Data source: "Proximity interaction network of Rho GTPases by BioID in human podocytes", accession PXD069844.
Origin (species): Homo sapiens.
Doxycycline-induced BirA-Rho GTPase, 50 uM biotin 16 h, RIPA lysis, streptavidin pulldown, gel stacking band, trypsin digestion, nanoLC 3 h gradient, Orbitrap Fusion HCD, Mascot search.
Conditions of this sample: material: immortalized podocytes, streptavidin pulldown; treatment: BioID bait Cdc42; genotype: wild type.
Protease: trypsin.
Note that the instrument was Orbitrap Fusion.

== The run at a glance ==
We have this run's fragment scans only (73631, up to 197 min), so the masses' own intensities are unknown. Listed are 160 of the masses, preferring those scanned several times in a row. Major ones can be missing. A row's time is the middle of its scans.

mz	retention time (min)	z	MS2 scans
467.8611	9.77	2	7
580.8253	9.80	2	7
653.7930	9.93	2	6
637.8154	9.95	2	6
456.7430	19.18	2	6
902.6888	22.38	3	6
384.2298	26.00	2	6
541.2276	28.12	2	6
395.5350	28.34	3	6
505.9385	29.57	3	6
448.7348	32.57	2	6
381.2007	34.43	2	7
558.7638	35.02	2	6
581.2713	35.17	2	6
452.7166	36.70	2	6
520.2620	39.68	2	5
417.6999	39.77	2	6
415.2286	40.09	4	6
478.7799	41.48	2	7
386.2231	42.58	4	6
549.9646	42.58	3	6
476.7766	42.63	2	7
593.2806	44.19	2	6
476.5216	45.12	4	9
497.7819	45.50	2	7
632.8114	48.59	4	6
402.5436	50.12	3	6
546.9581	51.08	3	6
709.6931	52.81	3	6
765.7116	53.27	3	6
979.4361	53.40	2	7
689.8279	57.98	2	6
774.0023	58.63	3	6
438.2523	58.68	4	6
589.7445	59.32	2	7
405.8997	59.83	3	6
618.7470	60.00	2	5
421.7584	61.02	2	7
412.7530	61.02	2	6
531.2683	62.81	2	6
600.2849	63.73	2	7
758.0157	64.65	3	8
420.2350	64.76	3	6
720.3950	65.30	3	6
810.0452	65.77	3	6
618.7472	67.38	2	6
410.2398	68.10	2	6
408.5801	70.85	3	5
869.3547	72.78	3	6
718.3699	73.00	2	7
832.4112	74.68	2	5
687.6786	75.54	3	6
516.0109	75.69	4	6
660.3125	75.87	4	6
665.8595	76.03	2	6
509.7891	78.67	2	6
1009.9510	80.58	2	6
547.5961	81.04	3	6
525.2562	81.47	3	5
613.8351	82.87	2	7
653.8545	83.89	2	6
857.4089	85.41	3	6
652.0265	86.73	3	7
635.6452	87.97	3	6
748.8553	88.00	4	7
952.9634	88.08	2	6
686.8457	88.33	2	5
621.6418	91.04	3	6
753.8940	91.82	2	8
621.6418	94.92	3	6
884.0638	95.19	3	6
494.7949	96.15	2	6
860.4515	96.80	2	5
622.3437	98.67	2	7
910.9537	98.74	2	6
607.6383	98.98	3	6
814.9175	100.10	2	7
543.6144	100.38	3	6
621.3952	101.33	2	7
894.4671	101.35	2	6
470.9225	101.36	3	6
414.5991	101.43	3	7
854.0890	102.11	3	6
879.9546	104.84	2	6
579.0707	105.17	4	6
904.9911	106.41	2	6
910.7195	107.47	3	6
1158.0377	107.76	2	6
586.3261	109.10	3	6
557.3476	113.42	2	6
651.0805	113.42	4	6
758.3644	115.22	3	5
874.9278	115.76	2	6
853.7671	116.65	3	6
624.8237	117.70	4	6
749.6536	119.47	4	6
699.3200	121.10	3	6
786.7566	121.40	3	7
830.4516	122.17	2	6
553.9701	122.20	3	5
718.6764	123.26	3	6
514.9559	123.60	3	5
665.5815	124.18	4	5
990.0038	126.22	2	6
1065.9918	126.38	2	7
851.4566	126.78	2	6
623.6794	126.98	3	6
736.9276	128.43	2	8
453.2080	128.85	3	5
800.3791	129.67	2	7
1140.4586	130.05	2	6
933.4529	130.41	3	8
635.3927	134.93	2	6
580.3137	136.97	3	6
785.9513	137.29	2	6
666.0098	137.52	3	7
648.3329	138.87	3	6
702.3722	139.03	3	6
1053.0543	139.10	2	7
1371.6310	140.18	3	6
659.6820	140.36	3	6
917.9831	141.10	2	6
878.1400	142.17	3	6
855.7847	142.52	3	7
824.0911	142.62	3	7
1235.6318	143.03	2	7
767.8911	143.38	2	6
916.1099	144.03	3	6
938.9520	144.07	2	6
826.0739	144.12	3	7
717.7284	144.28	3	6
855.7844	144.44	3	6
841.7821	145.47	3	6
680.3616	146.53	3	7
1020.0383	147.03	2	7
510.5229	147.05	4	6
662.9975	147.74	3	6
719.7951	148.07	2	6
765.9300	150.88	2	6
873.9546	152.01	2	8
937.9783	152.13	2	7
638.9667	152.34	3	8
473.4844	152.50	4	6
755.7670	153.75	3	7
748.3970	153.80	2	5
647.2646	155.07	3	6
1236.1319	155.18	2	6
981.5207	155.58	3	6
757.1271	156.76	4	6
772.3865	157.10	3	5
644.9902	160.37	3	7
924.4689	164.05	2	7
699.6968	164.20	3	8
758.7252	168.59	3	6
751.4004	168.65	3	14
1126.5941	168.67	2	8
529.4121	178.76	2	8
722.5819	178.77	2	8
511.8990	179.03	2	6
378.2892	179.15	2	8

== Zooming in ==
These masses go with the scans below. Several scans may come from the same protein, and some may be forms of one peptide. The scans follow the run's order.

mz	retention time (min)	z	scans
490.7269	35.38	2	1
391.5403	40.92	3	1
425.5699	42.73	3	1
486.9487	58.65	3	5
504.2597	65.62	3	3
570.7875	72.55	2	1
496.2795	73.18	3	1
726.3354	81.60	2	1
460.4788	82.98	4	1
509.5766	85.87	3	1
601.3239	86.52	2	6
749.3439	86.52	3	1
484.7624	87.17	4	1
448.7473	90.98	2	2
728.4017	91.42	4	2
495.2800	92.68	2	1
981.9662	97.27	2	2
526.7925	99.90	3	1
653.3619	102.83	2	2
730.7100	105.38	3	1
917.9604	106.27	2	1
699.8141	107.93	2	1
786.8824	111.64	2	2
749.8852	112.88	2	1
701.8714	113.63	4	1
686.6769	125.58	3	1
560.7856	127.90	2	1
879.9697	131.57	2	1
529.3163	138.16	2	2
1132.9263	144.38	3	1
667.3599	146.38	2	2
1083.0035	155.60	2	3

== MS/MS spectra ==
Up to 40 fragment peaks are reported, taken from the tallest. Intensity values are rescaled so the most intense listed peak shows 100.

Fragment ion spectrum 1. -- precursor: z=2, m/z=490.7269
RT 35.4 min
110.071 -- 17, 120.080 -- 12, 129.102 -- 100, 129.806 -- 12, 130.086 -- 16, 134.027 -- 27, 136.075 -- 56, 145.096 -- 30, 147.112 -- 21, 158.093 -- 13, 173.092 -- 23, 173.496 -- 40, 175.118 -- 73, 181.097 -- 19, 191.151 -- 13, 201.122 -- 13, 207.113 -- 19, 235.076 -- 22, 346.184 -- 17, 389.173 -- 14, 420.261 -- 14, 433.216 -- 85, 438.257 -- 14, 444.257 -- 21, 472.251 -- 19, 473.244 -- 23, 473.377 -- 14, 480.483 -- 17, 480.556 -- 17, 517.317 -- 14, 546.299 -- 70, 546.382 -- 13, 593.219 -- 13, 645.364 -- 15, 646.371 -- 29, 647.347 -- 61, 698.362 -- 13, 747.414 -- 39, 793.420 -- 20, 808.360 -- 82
Ion assignments: 175.118 [y1] | 346.184 [y3] | 433.216 [y4] | 546.299 [y5] | 647.347 [y6] | 808.360 [y7] | 173.092 [b2] | 158.093 [y1-17] | 145.096 [a2]
Ranked matches:
#1 ATC[+58.0055]TLSGNR [0.99]
From: Mitochondrial antiviral-signaling protein (MAVS, Q7Z434)

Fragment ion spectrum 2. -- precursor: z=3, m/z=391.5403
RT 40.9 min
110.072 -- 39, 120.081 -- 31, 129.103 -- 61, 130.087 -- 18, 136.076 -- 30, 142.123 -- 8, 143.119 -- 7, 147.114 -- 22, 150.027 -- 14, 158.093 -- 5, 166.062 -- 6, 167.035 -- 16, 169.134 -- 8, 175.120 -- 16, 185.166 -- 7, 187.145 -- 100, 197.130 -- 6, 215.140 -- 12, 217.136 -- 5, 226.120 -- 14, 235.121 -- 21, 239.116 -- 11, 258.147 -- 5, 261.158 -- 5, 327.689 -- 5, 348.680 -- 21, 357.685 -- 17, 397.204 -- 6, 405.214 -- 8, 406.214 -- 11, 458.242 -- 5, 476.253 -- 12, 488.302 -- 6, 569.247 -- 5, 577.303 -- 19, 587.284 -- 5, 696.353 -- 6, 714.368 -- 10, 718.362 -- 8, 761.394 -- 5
Ion assignments: 147.114 [y1] | 261.158 [y2] | 405.214 [y4] | 476.253 [y5] | 577.303 [y6] | 714.368 [y7] | 357.685 [y7^2] | 406.214 [y8^2] | 215.140 [b2] | 129.103 [y1-18] | 130.087 [y1-17] | 458.242 [y5-18] | 696.353 [y7-18] | 348.680 [y7-18^2] | 397.204 [y8-18^2] | 197.130 [b2-18] | 187.145 [a2] | 235.121 [PH internal] | 239.116 [HT internal] | 110.072 [H immonium] | 120.081 [F immonium]
Ranked matches:
#1 TIFPHTAGSNK [0.99]
From: BAR/IMD domain-containing adapter protein 2-like 1 (BAIAP2L1, Q9UHR4)

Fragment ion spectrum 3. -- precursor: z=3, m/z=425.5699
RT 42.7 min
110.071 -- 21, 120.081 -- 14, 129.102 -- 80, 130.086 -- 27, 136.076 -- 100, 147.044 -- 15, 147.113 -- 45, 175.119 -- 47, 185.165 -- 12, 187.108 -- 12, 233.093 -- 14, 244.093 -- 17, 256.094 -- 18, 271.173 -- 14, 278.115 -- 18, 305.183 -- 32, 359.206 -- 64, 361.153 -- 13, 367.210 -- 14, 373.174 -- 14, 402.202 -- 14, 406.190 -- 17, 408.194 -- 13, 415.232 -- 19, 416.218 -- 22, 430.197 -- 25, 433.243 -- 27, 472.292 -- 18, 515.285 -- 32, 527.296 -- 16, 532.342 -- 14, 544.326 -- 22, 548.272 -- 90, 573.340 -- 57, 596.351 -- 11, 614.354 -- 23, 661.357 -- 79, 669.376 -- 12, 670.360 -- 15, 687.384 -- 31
Ion assignments: 147.113 [y1] | 305.183 [y3] | 433.243 [y4] | 548.272 [y5] | 661.357 [y6] | 515.285 [b5] | 614.354 [b6] | 129.102 [y1-18] | 130.086 [y1-17] | 415.232 [y4-18] | 416.218 [y4-17] | 373.174 [DSAV internal] | 402.202 [KDSA internal]
Ranked matches:
#1 LKDSAVLDQSAK [0.99]
From: Rab11 family-interacting protein 5 (RAB11FIP5, Q9BXF6)

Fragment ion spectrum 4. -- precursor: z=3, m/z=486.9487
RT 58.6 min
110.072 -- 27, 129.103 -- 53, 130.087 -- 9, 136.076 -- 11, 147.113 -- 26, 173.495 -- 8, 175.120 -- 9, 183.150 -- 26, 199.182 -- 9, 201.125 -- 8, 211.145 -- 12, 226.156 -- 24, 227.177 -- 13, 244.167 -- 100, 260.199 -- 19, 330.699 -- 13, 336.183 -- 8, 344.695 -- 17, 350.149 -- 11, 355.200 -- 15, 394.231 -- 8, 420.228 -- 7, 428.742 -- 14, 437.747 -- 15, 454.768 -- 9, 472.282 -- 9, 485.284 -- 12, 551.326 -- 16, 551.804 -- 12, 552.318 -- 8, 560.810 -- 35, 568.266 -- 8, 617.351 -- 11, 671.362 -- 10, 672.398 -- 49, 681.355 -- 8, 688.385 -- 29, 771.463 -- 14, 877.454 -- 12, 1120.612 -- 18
Ion assignments: 147.113 [y1] | 244.167 [y2] | 472.282 [y4] | 672.398 [y6] | 771.463 [y7] | 454.768 [y8^2] | 1120.612 [y10] | 560.810 [y10^2] | 617.351 [y11^2] | 226.156 [b2] | 551.326 [b5] | 688.385 [b6] | 344.695 [b6^2] | 394.231 [b7^2] | 437.747 [b8^2] | 129.103 [y1-18] | 130.087 [y1-17] | 355.200 [y3-18] | 551.804 [y10-18^2] | 671.362 [b6-17] | 336.183 [b6-17^2] | 428.742 [b8-18^2] | 485.284 [b9-18^2] | 183.150 [PL-28 internal] | 201.125 [SI internal] | 211.145 [PL internal] | 350.149 [PDH internal] | 110.072 [H immonium]
Ranked matches:
#1 KPLPDHVSIVEPK [0.99]
From: Small ribosomal subunit protein uS3 (RPS3, P23396)

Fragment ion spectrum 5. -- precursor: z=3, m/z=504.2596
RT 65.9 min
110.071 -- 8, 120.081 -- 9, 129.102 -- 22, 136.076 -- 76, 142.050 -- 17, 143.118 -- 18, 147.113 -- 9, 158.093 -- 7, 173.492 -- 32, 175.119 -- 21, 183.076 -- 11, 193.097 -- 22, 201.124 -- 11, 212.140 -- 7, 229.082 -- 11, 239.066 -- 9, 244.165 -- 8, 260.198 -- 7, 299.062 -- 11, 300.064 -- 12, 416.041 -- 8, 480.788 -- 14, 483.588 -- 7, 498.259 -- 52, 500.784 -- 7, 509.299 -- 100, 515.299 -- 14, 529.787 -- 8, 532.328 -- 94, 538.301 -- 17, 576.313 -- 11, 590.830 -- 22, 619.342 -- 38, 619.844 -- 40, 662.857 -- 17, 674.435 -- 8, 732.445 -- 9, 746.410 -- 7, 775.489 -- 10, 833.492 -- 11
Ion assignments: -
Ranked matches: unknown

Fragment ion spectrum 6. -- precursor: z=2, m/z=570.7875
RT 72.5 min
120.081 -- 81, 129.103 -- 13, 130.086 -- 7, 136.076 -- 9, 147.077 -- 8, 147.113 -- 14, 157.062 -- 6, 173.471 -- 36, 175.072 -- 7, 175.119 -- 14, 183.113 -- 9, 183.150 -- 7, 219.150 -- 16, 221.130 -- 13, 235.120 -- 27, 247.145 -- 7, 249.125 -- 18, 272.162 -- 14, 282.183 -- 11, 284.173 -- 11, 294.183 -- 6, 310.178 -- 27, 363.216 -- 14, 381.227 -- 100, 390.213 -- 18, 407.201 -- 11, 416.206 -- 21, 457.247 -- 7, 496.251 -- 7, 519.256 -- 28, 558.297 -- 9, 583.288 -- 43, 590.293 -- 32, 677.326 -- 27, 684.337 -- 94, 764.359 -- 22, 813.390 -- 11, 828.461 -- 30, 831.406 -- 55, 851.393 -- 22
Ion assignments: 147.113 [y1] | 284.173 [y2] | 381.227 [y3] | 496.251 [y4] | 583.288 [y5] | 684.337 [y6] | 831.406 [y7] | 416.206 [y7^2] | 310.178 [b3] | 457.247 [b4] | 558.297 [b5] | 129.103 [y1-18] | 130.086 [y1-17] | 363.216 [y3-18] | 813.390 [y7-18] | 407.201 [y7-18^2] | 183.113 [a2] | 282.183 [a3] | 219.150 [VF-28 internal] | 221.130 [FT-28 internal] | 235.120 [PH internal] | 247.145 [VF internal] | 249.125 [FT internal] | 120.081 [F immonium]
Ranked matches:
#1 [-17.0265]-QVVFTSDPHK [0.99]
From: Cell surface hyaluronidase CEMIP2 (CEMIP2, Q9UHN6)

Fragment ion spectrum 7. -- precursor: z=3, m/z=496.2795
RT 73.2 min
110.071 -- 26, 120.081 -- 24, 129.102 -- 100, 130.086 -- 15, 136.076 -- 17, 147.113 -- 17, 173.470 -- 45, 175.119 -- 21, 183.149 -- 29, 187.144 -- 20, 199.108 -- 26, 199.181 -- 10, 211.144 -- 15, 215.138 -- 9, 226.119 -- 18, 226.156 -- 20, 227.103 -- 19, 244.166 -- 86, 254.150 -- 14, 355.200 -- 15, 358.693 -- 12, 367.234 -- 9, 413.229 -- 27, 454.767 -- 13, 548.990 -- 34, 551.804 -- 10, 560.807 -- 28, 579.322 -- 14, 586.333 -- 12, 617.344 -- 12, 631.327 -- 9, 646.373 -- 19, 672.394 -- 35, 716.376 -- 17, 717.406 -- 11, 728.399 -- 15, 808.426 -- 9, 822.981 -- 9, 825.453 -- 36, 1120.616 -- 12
Ion assignments: 147.113 [y1] | 244.166 [y2] | 672.394 [y6] | 454.767 [y8^2] | 1120.616 [y10] | 560.807 [y10^2] | 617.344 [y11^2] | 254.150 [b2] | 367.234 [b3] | 579.322 [b5] | 716.376 [b6] | 358.693 [b6^2] | 130.086 [y1-17] | 355.200 [y3-18] | 551.804 [y10-18^2] | 129.102 [a1] | 226.156 [a2] | 183.149 [PL-28 internal] | 199.108 [EP-28 internal] | 211.144 [PL internal] | 227.103 [EP internal] | 110.071 [H immonium]
Ranked matches:
#1 [+27.9949]-KPLPDHVSIVEPK [0.40]
#2 K[+27.9949]PLPDHVSIVEPK [0.25]
Positional isomers that this scan does not fully resolve.
From: Small ribosomal subunit protein uS3 (RPS3, P23396), if the peptide is right

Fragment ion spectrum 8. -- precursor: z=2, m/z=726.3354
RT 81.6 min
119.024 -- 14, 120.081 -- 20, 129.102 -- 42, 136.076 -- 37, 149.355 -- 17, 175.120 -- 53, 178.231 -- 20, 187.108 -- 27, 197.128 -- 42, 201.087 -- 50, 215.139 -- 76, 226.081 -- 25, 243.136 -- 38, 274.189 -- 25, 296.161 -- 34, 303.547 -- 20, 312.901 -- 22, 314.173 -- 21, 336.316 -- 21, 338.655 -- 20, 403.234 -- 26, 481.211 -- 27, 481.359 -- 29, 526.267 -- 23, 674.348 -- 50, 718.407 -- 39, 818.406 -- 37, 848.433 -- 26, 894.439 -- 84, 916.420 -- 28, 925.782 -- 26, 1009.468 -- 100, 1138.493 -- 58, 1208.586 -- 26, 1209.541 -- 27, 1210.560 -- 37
Ion assignments: 175.120 [y1] | 274.189 [y2] | 403.234 [y3] | 674.348 [y6] | 894.439 [y8] | 1009.468 [y9] | 1138.493 [y10] | 1209.541 [y11] | 243.136 [b2] | 314.173 [b3] | 296.161 [b3-18] | 215.139 [a2] | 201.087 [AE internal] | 136.076 [Y immonium]
Ranked matches:
#1 ELAEDGYS[+27.9949]GVEVR [0.85]
From: Small ribosomal subunit protein uS3 (RPS3, P23396)

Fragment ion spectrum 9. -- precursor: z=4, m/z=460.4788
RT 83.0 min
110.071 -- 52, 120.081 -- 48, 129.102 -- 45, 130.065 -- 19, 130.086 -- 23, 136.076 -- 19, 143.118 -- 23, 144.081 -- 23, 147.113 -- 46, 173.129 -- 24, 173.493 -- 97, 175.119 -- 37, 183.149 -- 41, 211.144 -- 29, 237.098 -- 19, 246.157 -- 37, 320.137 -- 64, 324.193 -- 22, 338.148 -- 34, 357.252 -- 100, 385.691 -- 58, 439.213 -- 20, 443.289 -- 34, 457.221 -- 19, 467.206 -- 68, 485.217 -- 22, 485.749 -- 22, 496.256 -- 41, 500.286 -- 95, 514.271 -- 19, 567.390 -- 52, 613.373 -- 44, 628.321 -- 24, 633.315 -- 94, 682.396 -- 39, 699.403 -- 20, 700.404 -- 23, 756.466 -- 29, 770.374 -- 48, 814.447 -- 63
Ion assignments: 175.119 [y1] | 496.256 [y4] | 633.315 [y5] | 770.374 [y6] | 385.691 [y6^2] | 485.749 [y8^2] | 628.321 [y11^2] | 237.098 [b2] | 338.148 [b3] | 485.217 [b4] | 320.137 [b3-18] | 467.206 [b4-18] | 457.221 [a4] | 110.071 [H immonium] | 120.081 [F immonium]
Ranked matches:
#1 [+27.9949]-HATFVDGLSIHHSFSR [0.85]
From: Cell surface hyaluronidase CEMIP2 (CEMIP2, Q9UHN6)

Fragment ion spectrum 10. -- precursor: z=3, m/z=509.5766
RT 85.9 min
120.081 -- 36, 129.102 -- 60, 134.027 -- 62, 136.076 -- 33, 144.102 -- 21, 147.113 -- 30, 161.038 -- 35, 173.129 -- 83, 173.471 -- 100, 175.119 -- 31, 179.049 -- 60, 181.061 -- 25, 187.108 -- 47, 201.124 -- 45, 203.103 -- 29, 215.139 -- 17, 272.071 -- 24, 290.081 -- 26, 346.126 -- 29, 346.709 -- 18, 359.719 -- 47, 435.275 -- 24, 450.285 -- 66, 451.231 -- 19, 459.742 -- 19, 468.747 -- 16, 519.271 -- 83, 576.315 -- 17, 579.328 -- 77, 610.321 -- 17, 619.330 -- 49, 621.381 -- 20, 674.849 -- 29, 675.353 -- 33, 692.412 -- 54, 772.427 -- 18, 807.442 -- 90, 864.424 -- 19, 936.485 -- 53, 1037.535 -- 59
Ion assignments: 147.113 [y1] | 450.285 [y3] | 579.328 [y4] | 692.412 [y5] | 346.709 [y5^2] | 807.442 [y6] | 936.485 [y7] | 468.747 [y7^2] | 1037.535 [y8] | 519.271 [y8^2] | 619.330 [y10^2] | 290.081 [b2] | 129.102 [y1-18] | 459.742 [y7-18^2] | 610.321 [y10-18^2] | 674.849 [y11-17^2] | 272.071 [b2-18] | 134.027 [a1] | 173.129 [SL-28 internal] | 201.124 [SL internal] | 215.139 [LT internal] | 346.126 [TED internal] | 120.081 [F immonium] | 675.353 [y11-17^2 isotope]
Ranked matches:
#1 C[+58.0055]QSLTEDLEFRK [0.99]
From: Lamin-B1 (LMNB1, P20700)

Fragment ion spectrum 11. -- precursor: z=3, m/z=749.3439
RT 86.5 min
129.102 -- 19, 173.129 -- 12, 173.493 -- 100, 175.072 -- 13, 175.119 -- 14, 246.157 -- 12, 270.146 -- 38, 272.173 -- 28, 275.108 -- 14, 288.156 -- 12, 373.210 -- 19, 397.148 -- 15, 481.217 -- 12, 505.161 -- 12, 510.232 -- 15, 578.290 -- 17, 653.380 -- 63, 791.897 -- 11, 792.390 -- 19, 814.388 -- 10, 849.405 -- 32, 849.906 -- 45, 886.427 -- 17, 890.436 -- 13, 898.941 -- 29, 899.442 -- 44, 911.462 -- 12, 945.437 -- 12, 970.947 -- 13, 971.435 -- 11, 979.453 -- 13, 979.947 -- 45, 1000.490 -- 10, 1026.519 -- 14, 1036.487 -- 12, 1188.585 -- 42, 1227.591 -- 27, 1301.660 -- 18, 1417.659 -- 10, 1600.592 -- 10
Ion assignments: 175.119 [y1] | 653.380 [y6] | 911.462 [y8] | 1188.585 [y10] | 1301.660 [y11] | 791.897 [y14^2] | 849.405 [y15^2] | 898.941 [y16^2] | 979.453 [y17^2] | 175.072 [b2] | 288.156 [b3] | 890.436 [y16-17^2] | 970.947 [y17-17^2] | 270.146 [b3-18] | 397.148 [N[+0.9840]GSH internal] | 849.906 [y15^2 isotope] | 899.442 [y16^2 isotope] | 979.947 [y17^2 isotope]
Ranked matches:
#1 SSLC[+58.0055]VN[+0.9840]GSHIYNEEPQGPVR selected as M+1 [0.90]
From: Rab11 family-interacting protein 5 (RAB11FIP5, Q9BXF6)

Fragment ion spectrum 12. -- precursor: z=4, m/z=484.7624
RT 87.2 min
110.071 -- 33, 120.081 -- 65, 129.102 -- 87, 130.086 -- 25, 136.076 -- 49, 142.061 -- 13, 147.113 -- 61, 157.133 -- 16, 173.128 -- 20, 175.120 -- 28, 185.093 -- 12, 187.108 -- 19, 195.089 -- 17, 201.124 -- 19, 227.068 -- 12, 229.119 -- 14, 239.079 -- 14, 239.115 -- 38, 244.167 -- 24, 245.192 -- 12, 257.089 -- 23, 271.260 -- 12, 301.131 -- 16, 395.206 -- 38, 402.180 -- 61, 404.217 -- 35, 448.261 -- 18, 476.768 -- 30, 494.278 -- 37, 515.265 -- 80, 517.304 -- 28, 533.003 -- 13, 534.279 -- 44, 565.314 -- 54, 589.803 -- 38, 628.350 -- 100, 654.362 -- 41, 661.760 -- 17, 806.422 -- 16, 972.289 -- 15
Ion assignments: 147.113 [y1] | 404.217 [y4] | 517.304 [y5] | 654.362 [y6] | 448.261 [y9^2] | 476.768 [y10^2] | 534.279 [y11^2] | 239.115 [b2] | 402.180 [b3] | 515.265 [b4] | 628.350 [b5] | 129.102 [y1-18] | 130.086 [y1-17] | 589.803 [y12-17^2] | 301.131 [HY internal] | 110.071 [H immonium] | 136.076 [Y immonium]
Ranked matches:
#1 THYILIQDGGALHIGAEK [0.99]
From: Cell surface hyaluronidase CEMIP2 (CEMIP2, Q9UHN6)

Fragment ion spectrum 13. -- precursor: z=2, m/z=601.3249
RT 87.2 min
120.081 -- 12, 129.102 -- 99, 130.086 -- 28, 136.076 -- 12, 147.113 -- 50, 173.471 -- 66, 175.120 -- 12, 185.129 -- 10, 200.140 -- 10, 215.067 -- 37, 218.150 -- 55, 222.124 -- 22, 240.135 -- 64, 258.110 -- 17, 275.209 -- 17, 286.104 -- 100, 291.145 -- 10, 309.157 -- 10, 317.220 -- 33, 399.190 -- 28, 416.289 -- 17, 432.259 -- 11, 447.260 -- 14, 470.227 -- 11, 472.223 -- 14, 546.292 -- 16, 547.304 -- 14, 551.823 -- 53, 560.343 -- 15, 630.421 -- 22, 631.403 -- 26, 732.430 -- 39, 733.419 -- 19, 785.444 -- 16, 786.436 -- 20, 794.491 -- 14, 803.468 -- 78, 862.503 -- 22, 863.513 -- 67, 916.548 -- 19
Ion assignments: 147.113 [y1] | 275.209 [y2] | 447.260 [y4] | 560.343 [y5] | 732.430 [y7] | 803.468 [y8] | 916.548 [y9] | 215.067 [b2] | 286.104 [b3] | 399.190 [b4] | 470.227 [b5] | 129.102 [y1-18] | 130.086 [y1-17] | 786.436 [y8-17] | 258.110 [a3] | 185.129 [AL internal]
Ranked matches:
#1 [+27.9949]-DAALATALGDKK [0.85]
From: Lamin-B1 (LMNB1, P20700)

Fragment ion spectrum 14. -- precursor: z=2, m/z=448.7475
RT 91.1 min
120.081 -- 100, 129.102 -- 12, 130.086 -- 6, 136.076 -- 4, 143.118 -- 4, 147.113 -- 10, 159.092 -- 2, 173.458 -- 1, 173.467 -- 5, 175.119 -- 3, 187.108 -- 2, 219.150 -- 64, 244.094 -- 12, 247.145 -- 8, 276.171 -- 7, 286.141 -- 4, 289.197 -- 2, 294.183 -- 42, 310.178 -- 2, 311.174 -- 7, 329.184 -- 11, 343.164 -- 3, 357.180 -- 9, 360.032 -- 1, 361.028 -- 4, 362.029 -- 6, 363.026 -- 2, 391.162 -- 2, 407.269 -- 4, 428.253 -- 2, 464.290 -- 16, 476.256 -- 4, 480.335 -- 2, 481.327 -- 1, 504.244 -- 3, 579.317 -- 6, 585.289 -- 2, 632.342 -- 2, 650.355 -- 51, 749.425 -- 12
Ion assignments: 147.113 [y1] | 294.183 [y2] | 407.269 [y3] | 464.290 [y4] | 579.317 [y5] | 650.355 [y6] | 749.425 [y7] | 247.145 [b2] | 129.102 [y1-18] | 130.086 [y1-17] | 276.171 [y2-18] | 632.342 [y6-18] | 219.150 [a2] | 244.094 [ADG internal] | 286.141 [VAD internal] | 343.164 [VADG internal] | 357.180 [ADGI internal] | 120.081 [F immonium]
Ranked matches:
#1 FVADGIFK [0.99]
From: Small ribosomal subunit protein uS3 (RPS3, P23396)

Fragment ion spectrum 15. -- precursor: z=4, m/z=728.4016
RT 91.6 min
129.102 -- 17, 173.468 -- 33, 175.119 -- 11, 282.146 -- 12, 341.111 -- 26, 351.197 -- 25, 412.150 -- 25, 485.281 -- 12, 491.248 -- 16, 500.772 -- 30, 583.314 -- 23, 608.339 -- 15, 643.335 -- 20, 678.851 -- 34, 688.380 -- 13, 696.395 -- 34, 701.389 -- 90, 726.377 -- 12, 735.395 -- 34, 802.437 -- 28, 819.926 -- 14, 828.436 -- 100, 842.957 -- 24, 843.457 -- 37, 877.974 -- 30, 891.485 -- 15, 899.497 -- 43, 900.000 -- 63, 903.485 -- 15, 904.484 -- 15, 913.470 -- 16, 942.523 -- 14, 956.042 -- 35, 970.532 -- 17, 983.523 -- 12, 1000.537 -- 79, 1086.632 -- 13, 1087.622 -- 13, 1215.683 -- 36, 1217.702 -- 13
Ion assignments: 491.248 [y4] | 701.389 [y6] | 351.197 [y6^2] | 802.437 [y7] | 903.485 [y8] | 1000.537 [y9] | 500.772 [y9^2] | 688.380 [b6] | 1086.632 [b10] | 1215.683 [b11] | 608.339 [b11^2] | 842.957 [b15^2] | 899.497 [b16^2] | 956.042 [b17^2] | 129.102 [y1-18] | 983.523 [y9-17] | 904.484 [y16-17^2] | 970.532 [b9-17] | 485.281 [b9-18^2] | 583.314 [PKDEI internal] | 696.395 [PKDEIL internal] | 843.457 [b15^2 isotope] | 900.000 [b16^2 isotope]
Ranked matches:
#1 KPLPDHVSIVEPKDEILPTTPISEQK [0.90]
From: Small ribosomal subunit protein uS3 (RPS3, P23396)

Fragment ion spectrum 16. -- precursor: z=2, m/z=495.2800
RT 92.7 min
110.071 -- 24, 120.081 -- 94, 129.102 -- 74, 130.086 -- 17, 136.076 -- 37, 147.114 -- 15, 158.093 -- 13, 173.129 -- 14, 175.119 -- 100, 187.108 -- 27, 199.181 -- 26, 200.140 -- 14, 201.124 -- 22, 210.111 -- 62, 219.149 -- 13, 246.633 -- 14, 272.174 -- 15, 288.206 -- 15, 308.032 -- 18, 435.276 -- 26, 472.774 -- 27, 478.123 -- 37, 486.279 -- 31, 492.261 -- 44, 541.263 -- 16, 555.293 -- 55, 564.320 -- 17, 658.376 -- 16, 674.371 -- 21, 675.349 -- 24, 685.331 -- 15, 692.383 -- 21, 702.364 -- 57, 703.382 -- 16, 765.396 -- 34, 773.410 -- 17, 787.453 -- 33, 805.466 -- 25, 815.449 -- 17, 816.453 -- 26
Ion assignments: 175.119 [y1] | 288.206 [y2] | 435.276 [y3] | 564.320 [y4] | 692.383 [y5] | 805.466 [y6] | 555.293 [b4] | 702.364 [b5] | 815.449 [b6] | 158.093 [y1-17] | 674.371 [y5-18] | 675.349 [y5-17] | 787.453 [y6-18] | 685.331 [b5-17] | 486.279 [p-18^2] | 120.081 [F immonium]
Ranked matches:
#1 [+27.9949]-RLQEFLR [0.85]
From: Cell surface hyaluronidase CEMIP2 (CEMIP2, Q9UHN6)

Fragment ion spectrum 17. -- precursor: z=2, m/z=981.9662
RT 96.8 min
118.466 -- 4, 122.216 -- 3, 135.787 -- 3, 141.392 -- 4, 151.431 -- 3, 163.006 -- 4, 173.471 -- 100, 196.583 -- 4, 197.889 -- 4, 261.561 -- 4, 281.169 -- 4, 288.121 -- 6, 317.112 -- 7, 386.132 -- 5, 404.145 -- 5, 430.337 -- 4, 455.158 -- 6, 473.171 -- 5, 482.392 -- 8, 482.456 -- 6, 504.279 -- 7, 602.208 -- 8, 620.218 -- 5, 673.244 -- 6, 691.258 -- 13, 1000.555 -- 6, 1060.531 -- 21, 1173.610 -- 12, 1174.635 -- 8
Ion assignments: 504.279 [y5] | 1060.531 [y10] | 1173.610 [y11] | 317.112 [b3] | 404.145 [b4] | 620.218 [b6] | 691.258 [b7] | 386.132 [b4-18] | 473.171 [b5-18] | 602.208 [b6-18] | 673.244 [b7-18] | 288.121 [SEA internal]
Ranked matches:
#1 [+27.9949]-SNSSSEAVLGQEELSAQAK [0.35]
From: Rab11 family-interacting protein 5 (RAB11FIP5, Q9BXF6), if the peptide is right

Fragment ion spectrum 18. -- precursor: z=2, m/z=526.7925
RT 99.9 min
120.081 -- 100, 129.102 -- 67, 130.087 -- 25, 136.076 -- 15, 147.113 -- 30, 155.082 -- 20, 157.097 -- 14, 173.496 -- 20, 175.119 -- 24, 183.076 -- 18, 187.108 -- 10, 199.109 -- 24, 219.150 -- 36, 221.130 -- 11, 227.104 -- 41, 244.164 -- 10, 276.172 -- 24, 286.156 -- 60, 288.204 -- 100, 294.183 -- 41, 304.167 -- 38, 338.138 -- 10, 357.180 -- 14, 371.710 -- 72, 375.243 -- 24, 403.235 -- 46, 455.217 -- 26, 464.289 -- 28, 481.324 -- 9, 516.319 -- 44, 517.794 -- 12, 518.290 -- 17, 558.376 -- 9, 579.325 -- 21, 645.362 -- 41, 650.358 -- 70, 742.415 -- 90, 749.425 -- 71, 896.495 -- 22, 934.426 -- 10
Relative to scan 14, the neutral mass is about 156.09 Da heavier. Shared peaks include that scan's y1, y2, y4, y5, y6 and y7. Moved by the same mass: scan 14's b2 to 403.235 (b3 here).
Ion assignments: 147.113 [y1] | 294.183 [y2] | 464.289 [y4] | 579.325 [y5] | 650.358 [y6] | 749.425 [y7] | 896.495 [y8] | 157.097 [b1] | 304.167 [b2] | 403.235 [b3] | 130.087 [y1-17] | 286.156 [b2-18] | 129.102 [a1] | 276.172 [a2] | 375.243 [a3] | 517.794 [p-18^2] | 518.290 [p-17^2] | 357.180 [ADGI internal] | 120.081 [F immonium]
Ranked matches:
#1 [+27.9949]-KFVADGIFK [0.90]
From: Small ribosomal subunit protein uS3 (RPS3, P23396)

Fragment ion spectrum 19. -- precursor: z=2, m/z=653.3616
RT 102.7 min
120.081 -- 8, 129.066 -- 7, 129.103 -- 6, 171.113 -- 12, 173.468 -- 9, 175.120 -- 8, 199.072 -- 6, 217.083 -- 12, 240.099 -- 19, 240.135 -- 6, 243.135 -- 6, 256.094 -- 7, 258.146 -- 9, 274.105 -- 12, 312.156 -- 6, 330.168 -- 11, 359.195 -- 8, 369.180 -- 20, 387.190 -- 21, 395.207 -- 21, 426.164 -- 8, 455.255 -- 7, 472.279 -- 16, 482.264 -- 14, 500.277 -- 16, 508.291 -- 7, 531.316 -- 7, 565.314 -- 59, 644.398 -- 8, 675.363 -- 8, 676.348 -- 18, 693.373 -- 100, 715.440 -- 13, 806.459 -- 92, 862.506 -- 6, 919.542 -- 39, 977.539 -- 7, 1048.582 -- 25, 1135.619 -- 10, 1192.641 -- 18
Ion assignments: 175.120 [y1] | 395.207 [y3] | 508.291 [y4] | 565.314 [y5] | 693.373 [y6] | 806.459 [y7] | 919.542 [y8] | 1048.582 [y9] | 1135.619 [y10] | 1192.641 [y11] | 171.113 [b2] | 258.146 [b3] | 387.190 [b4] | 500.277 [b5] | 676.348 [y6-17] | 240.135 [b3-18] | 369.180 [b4-18] | 482.264 [b5-18] | 359.195 [a4] | 472.279 [a5] | 199.072 [SE-18 internal] | 217.083 [SE internal] | 243.135 [EL internal] | 256.094 [GSE-18 internal] | 274.105 [GSE internal] | 312.156 [SEL-18 internal] | 330.168 [SEL internal]
Ranked matches:
#1 LGSELIQGLGYR [0.99]
From: Cell surface hyaluronidase CEMIP2 (CEMIP2, Q9UHN6)

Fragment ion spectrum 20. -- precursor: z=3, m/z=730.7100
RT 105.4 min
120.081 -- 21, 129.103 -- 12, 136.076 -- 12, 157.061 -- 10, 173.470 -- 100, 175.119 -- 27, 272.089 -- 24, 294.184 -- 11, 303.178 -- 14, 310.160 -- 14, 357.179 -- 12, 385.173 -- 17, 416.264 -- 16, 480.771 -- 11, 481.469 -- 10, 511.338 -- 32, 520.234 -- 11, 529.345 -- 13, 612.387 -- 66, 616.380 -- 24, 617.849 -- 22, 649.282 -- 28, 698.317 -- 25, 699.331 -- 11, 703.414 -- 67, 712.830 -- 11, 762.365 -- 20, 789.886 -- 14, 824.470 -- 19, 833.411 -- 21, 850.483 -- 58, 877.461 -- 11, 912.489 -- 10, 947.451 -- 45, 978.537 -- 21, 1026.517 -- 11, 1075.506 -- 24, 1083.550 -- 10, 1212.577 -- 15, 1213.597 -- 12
Ion assignments: 175.119 [y1] | 303.178 [y2] | 416.264 [y3] | 529.345 [y4] | 616.380 [y5] | 703.414 [y6] | 850.483 [y7] | 978.537 [y8] | 789.886 [y14^2] | 511.338 [b4] | 612.387 [b5] | 824.470 [b7] | 1026.517 [b9] | 1083.550 [b10] | 1212.577 [b11] | 480.771 [y8-18^2] | 120.081 [F immonium]
Ranked matches:
#1 RLQITPDSN[+0.9840]GEQFSSLIQR [0.85]
From: E3 ubiquitin-protein ligase NEDD4-like (NEDD4L, Q96PU5)

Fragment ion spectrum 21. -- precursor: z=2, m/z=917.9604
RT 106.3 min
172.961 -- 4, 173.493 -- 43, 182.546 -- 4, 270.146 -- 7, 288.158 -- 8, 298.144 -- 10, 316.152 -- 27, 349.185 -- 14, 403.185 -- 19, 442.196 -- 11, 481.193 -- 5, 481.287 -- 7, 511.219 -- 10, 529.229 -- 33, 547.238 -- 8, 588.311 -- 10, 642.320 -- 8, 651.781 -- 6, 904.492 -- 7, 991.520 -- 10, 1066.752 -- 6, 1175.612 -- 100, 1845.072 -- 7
Ion assignments: 349.185 [y3] | 904.492 [y9] | 991.520 [y10] | 1175.612 [y12] | 588.311 [y12^2] | 316.152 [b3] | 403.185 [b4] | 547.238 [b6] | 298.144 [b3-18] | 442.196 [b5-18] | 529.229 [b6-18] | 642.320 [b7-18] | 288.158 [a3]
Ranked matches:
#1 [+27.9949]-SSISGSLPSSGSLQAVSSR [0.30]
From: Rab11 family-interacting protein 5 (RAB11FIP5, Q9BXF6), if the peptide is right

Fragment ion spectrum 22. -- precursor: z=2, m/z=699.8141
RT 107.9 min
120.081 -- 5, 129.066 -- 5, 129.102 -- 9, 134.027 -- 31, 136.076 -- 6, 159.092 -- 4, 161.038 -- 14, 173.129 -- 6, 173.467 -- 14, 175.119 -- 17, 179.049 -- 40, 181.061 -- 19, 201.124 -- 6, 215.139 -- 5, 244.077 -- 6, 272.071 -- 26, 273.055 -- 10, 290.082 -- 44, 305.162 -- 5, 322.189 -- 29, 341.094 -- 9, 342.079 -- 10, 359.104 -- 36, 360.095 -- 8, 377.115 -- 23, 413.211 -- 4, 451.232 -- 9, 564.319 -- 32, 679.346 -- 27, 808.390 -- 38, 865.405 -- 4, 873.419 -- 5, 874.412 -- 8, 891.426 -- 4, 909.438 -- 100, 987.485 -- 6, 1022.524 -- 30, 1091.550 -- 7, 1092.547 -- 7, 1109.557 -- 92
Against scan 10, the neutral mass is about 128.09 Da lighter. The peaks in common include scan 10's b2. Moved by the same mass: scan 10's y3 to 322.189 (y2 here), y4 to 451.232 (y3 here), y5 to 564.319 (y4 here), y6 to 679.346 (y5 here), y7 to 808.390 (y6 here).
Ion assignments: 175.119 [y1] | 322.189 [y2] | 451.232 [y3] | 564.319 [y4] | 679.346 [y5] | 808.390 [y6] | 909.438 [y7] | 1022.524 [y8] | 1109.557 [y9] | 290.082 [b2] | 377.115 [b3] | 305.162 [y2-17] | 891.426 [y7-18] | 1091.550 [y9-18] | 272.071 [b2-18] | 273.055 [b2-17] | 359.104 [b3-18] | 134.027 [a1] | 173.129 [SL-28 internal] | 201.124 [SL internal] | 215.139 [LT internal] | 120.081 [F immonium] | 1092.547 [y9-18 isotope]
Ranked matches:
#1 C[+58.0055]QSLTEDLEFR [0.99]
From: Lamin-B1 (LMNB1, P20700)

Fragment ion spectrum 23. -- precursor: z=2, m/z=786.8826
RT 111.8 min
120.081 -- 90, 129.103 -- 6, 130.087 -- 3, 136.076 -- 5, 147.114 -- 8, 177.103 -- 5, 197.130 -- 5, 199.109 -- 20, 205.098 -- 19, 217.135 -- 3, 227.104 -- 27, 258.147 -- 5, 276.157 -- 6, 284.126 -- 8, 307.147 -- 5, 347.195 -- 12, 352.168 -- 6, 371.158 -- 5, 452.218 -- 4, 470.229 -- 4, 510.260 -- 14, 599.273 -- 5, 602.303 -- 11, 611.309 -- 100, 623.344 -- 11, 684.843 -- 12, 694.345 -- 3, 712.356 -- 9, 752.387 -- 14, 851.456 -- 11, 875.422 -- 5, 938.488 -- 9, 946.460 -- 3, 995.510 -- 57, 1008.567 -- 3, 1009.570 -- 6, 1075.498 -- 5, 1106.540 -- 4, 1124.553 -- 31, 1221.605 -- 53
Ion assignments: 147.114 [y1] | 276.157 [y2] | 347.195 [y3] | 510.260 [y4] | 623.344 [y5] | 752.387 [y6] | 851.456 [y7] | 938.488 [y8] | 995.510 [y9] | 1124.553 [y10] | 1221.605 [y11] | 611.309 [y11^2] | 684.843 [y12^2] | 205.098 [b2] | 352.168 [b3] | 129.103 [y1-18] | 130.087 [y1-17] | 258.147 [y2-18] | 1106.540 [y10-18] | 602.303 [y11-18^2] | 177.103 [a2] | 199.109 [PE-28 internal] | 227.104 [PE internal] | 284.126 [PEG internal] | 371.158 [PEGS internal] | 470.229 [PEGSV internal] | 599.273 [PEGSVE internal] | 120.081 [F immonium] | 136.076 [Y immonium]
Ranked matches:
#1 FGFPEGSVELYAEK [0.99]
From: Small ribosomal subunit protein uS3 (RPS3, P23396)

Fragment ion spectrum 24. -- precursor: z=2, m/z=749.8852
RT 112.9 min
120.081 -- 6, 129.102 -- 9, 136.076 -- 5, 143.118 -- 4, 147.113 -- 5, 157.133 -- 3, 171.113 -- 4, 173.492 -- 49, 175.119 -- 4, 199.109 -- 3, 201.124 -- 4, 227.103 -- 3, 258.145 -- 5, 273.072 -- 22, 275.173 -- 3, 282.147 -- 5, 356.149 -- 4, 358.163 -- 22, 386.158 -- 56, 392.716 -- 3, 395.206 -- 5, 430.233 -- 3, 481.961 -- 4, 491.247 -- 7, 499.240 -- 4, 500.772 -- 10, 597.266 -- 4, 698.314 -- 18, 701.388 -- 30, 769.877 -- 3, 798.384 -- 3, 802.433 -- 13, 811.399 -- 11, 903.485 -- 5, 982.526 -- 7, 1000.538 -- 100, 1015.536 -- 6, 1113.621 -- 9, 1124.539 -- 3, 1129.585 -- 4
Compared with scan 15, this peptide measures about 1411.82 Da lighter. Shared peaks include that scan's y4, y6, y7, y8, y9 and y9^2.
Ion assignments: 147.113 [y1] | 275.173 [y2] | 491.247 [y4] | 701.388 [y6] | 802.433 [y7] | 903.485 [y8] | 1000.538 [y9] | 500.772 [y9^2] | 1113.621 [y10] | 273.072 [b2] | 386.158 [b3] | 499.240 [b4] | 798.384 [b7] | 129.102 [y1-18] | 258.145 [y2-17] | 392.716 [y7-18^2] | 982.526 [y9-18] | 358.163 [a3] | 171.113 [PT-28 internal] | 199.109 [PT internal] | 201.124 [IS internal]
Ranked matches:
#1 [+27.9949]-DEILPTTPISEQK [0.85]
From: Small ribosomal subunit protein uS3 (RPS3, P23396)

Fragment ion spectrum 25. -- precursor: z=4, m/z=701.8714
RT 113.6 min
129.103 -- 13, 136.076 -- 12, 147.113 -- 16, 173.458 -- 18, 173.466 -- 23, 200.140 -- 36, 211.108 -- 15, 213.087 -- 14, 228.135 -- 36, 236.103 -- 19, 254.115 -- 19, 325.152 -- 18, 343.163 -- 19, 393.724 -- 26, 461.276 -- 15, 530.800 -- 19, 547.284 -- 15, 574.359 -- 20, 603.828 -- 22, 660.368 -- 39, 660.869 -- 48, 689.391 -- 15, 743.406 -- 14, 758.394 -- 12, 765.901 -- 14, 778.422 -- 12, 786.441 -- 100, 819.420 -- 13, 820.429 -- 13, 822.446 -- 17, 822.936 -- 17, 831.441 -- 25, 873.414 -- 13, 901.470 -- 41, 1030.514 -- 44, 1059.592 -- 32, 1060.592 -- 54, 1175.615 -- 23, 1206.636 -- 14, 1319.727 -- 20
Ion assignments: 147.113 [y1] | 461.276 [y5] | 574.359 [y6] | 689.391 [y7] | 786.441 [y8] | 393.724 [y8^2] | 901.470 [y9] | 1030.514 [y10] | 129.103 [b2^2] | 547.284 [b10^2] | 1206.636 [b11] | 603.828 [b11^2] | 1319.727 [b12] | 660.368 [b12^2] | 831.441 [b16^2] | 743.406 [b14-18^2] | 822.446 [b16-18^2] | 822.936 [b16-17^2] | 213.087 [DP internal] | 343.163 [PSSA internal] | 136.076 [Y immonium] | 660.869 [b12^2 isotope]
Ranked matches:
#1 KKYDLESASAILPSSAIEDPDLGSLGK [0.90]
From: Rab11 family-interacting protein 5 (RAB11FIP5, Q9BXF6)

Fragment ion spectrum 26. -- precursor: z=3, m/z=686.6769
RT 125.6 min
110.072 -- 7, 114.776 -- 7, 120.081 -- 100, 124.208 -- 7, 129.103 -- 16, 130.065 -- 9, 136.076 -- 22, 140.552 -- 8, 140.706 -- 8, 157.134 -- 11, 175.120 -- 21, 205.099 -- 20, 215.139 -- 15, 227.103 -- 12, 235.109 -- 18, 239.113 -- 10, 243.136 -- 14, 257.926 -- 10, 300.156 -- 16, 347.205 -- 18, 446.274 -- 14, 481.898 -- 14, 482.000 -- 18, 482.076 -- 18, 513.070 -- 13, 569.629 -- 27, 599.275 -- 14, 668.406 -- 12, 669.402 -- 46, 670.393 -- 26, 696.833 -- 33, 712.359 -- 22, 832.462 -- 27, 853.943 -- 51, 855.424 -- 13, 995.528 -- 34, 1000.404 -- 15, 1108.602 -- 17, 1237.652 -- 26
Compared with scan 23, this peptide measures about 485.26 Da heavier. Recurring here: scan 23's b2. Shifted by that mass, divided by the ion's charge: scan 23's y3 to 832.462 (y7 here), y4 to 995.528 (y8 here), y5 to 1108.602 (y9 here), y6 to 1237.652 (y10 here), y11^2 to 853.943 (y15^2 here).
Ion assignments: 175.120 [y1] | 347.205 [y3] | 446.274 [y4] | 832.462 [y7] | 995.528 [y8] | 1108.602 [y9] | 1237.652 [y10] | 853.943 [y15^2] | 569.629 [y15^3] | 205.099 [b2] | 215.139 [EL-28 internal] | 227.103 [PE internal] | 235.109 [YA internal] | 243.136 [EL internal] | 599.275 [PEGSVE internal] | 120.081 [F immonium] | 136.076 [Y immonium]
Ranked matches:
#1 FGFPEGSVELYAEK[+58.0055]VATR [0.70]
From: Small ribosomal subunit protein uS3 (RPS3, P23396), if the peptide is right

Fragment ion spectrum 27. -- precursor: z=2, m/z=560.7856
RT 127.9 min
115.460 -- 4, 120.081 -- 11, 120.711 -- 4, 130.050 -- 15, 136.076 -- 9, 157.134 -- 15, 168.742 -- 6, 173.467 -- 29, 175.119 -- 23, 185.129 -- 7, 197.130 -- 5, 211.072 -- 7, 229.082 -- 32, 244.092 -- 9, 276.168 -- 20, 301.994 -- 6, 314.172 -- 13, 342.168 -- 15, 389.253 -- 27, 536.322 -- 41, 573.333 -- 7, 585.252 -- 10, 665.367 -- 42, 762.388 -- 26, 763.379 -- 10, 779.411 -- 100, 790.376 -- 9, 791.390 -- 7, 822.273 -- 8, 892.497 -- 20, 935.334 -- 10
Ion assignments: 175.119 [y1] | 276.168 [y2] | 389.253 [y3] | 536.322 [y4] | 665.367 [y5] | 779.411 [y6] | 892.497 [y7] | 229.082 [b2] | 342.168 [b3] | 585.252 [b5] | 762.388 [y6-17] | 211.072 [b2-18] | 314.172 [a3] | 244.092 [NE internal] | 120.081 [F immonium]
Ranked matches:
#1 [+27.9949]-AELNEFLTR [0.90]
From: Small ribosomal subunit protein uS3 (RPS3, P23396)

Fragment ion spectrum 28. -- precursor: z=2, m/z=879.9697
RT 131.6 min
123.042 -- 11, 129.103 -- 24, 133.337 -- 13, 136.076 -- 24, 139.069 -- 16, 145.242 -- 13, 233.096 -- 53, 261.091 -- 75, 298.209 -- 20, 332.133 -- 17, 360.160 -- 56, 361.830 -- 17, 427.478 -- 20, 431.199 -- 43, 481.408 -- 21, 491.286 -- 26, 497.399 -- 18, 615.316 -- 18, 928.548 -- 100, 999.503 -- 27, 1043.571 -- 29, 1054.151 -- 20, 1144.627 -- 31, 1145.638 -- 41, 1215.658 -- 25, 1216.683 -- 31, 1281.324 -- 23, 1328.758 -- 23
Ion assignments: 491.286 [y5] | 928.548 [y9] | 1043.571 [y10] | 1144.627 [y11] | 1215.658 [y12] | 1328.758 [y13] | 261.091 [b2] | 360.160 [b3] | 431.199 [b4] | 615.316 [b6] | 129.103 [y1-18] | 233.096 [a2] | 1145.638 [y11 isotope]
Ranked matches:
#1 C[+58.0055]VVALATDPNILSLSGK [0.99]
From: Dehydrogenase/reductase SDR family member 1 (DHRS1, Q96LJ7)

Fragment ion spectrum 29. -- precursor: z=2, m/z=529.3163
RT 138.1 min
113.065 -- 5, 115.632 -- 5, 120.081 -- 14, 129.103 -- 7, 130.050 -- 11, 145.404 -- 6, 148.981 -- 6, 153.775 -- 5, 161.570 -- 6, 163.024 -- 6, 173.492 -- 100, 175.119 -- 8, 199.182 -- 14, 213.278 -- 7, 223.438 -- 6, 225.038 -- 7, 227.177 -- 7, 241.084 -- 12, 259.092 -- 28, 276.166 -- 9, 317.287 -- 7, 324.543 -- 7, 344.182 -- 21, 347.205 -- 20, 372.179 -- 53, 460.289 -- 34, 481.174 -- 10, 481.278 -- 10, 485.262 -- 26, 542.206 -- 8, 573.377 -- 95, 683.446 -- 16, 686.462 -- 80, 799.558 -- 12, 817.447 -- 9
Ion assignments: 175.119 [y1] | 276.166 [y2] | 347.205 [y3] | 460.289 [y4] | 573.377 [y5] | 686.462 [y6] | 130.050 [b1] | 259.092 [b2] | 372.179 [b3] | 485.262 [b4] | 241.084 [b2-18] | 344.182 [a3] | 199.182 [II-28 internal] | 227.177 [II internal]
Ranked matches:
#1 [+27.9949]-TEIIILATR [0.90]
From: Small ribosomal subunit protein uS3 (RPS3, P23396)

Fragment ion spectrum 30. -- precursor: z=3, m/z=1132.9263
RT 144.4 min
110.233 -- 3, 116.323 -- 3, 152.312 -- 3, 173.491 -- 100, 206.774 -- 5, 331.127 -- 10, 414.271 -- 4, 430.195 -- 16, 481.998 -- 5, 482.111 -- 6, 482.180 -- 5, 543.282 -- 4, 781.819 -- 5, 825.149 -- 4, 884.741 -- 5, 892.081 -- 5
Ion assignments: 414.271 [y4] | 331.127 [b3] | 430.195 [b4] | 543.282 [b5]
Ranked matches:
#1 [+27.9949]-STNVIVDSGGFDELGGLLKPTVASQNQNLPVAK [0.35]
From: Phosphatidylinositol-binding clathrin assembly protein (PICALM, Q13492), if the peptide is right

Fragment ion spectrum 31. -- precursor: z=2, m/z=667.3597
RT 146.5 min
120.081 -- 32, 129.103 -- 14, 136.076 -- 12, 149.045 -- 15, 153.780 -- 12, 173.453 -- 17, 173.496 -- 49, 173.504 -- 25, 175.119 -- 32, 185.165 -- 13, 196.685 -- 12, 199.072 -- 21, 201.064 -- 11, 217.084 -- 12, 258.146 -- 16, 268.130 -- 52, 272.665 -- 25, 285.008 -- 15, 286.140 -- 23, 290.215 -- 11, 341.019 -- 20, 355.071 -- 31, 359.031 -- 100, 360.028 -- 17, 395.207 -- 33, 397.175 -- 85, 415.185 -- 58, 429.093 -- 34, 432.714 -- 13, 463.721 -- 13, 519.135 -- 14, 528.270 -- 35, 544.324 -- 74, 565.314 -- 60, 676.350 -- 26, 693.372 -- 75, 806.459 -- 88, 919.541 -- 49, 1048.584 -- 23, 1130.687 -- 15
Relative to scan 19, this peptide measures about 28.00 Da heavier. The peaks in common include scan 19's y1, y3, y5, y6, y7, y8 and y9. Moved by the same mass: that scan's b3 to 286.140, b4 to 415.185, b5 to 528.270.
Ion assignments: 175.119 [y1] | 395.207 [y3] | 565.314 [y5] | 693.372 [y6] | 806.459 [y7] | 919.541 [y8] | 1048.584 [y9] | 286.140 [b3] | 415.185 [b4] | 528.270 [b5] | 676.350 [y6-17] | 268.130 [b3-18] | 397.175 [b4-18] | 258.146 [a3] | 199.072 [SE-18 internal] | 217.084 [SE internal] | 136.076 [Y immonium]
Ranked matches:
#1 [+27.9949]-LGSELIQGLGYR [0.85]
From: Cell surface hyaluronidase CEMIP2 (CEMIP2, Q9UHN6)

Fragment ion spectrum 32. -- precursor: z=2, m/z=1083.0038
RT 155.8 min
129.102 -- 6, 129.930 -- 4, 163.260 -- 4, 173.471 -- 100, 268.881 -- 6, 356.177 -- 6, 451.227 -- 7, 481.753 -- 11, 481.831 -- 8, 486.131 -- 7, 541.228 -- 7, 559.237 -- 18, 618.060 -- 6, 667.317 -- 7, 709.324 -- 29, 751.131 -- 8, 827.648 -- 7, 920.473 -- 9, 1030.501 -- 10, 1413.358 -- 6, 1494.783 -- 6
Ion assignments: -
Ranked matches: not identified

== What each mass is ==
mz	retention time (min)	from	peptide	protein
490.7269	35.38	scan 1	ATC[+58.0055]TLSGNR	MAVS
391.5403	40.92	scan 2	TIFPHTAGSNK	BAIAP2L1
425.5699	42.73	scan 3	LKDSAVLDQSAK	RAB11FIP5
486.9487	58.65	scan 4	KPLPDHVSIVEPK	RPS3
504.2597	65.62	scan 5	unknown	-
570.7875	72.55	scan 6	[-17.0265]-QVVFTSDPHK	CEMIP2
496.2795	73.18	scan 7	[+27.9949]-KPLPDHVSIVEPK (only a guess)	RPS3, if the peptide is right
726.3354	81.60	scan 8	ELAEDGYS[+27.9949]GVEVR	RPS3
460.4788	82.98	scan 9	[+27.9949]-HATFVDGLSIHHSFSR	CEMIP2
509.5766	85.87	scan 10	C[+58.0055]QSLTEDLEFRK	LMNB1
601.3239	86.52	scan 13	[+27.9949]-DAALATALGDKK	LMNB1
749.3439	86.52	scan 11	SSLC[+58.0055]VN[+0.9840]GSHIYNEEPQGPVR selected as M+1	RAB11FIP5
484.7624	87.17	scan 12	THYILIQDGGALHIGAEK	CEMIP2
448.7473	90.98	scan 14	FVADGIFK	RPS3
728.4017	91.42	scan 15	KPLPDHVSIVEPKDEILPTTPISEQK	RPS3
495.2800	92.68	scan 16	[+27.9949]-RLQEFLR	CEMIP2
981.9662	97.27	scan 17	[+27.9949]-SNSSSEAVLGQEELSAQAK (only a guess)	RAB11FIP5, if the peptide is right
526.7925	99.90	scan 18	[+27.9949]-KFVADGIFK	RPS3
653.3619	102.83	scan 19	LGSELIQGLGYR	CEMIP2
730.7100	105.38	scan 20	RLQITPDSN[+0.9840]GEQFSSLIQR	NEDD4L
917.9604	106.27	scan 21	[+27.9949]-SSISGSLPSSGSLQAVSSR (only a guess)	RAB11FIP5, if the peptide is right
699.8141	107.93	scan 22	C[+58.0055]QSLTEDLEFR	LMNB1
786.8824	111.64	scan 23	FGFPEGSVELYAEK	RPS3
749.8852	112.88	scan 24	[+27.9949]-DEILPTTPISEQK	RPS3
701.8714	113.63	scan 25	KKYDLESASAILPSSAIEDPDLGSLGK	RAB11FIP5
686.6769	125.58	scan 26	FGFPEGSVELYAEK[+58.0055]VATR (uncertain)	RPS3, if the peptide is right
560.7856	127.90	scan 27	[+27.9949]-AELNEFLTR	RPS3
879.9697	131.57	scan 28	C[+58.0055]VVALATDPNILSLSGK	DHRS1
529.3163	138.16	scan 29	[+27.9949]-TEIIILATR	RPS3
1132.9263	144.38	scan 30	[+27.9949]-STNVIVDSGGFDELGGLLKPTVASQNQNLPVAK (only a guess)	PICALM, if the peptide is right
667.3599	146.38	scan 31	[+27.9949]-LGSELIQGLGYR	CEMIP2
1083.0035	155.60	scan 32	unknown	-

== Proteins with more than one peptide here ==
- Scans 3, 11 and 25: 3 peptides of Rab11 family-interacting protein 5 (RAB11FIP5, Q9BXF6). These scans cover residues 201-227, 334-353 and 585-596 of its 653 residues. Scans 17 and 21 may belong here too.
- Scans 4, 8, 14, 15, 18, 23, 24, 27 and 29: 9 peptides of Small ribosomal subunit protein uS3 (RPS3, P23396). These scans cover residues 10-40, 46-54, 77-90 and 202-227 of its 243 residues. Scans 7 and 26 may belong here too.
- Scans 6, 9, 12, 16, 19 and 31: 5 peptides of Cell surface hyaluronidase CEMIP2 (CEMIP2, Q9UHN6). These scans cover residues 176-193, 296-302, 334-345, 565-580 and 1199-1208 of its 1383 residues.
- Scans 10, 13 and 22: 3 peptides of Lamin-B1 (LMNB1, P20700). These scans cover residues 146-157 and 198-209 of its 586 residues.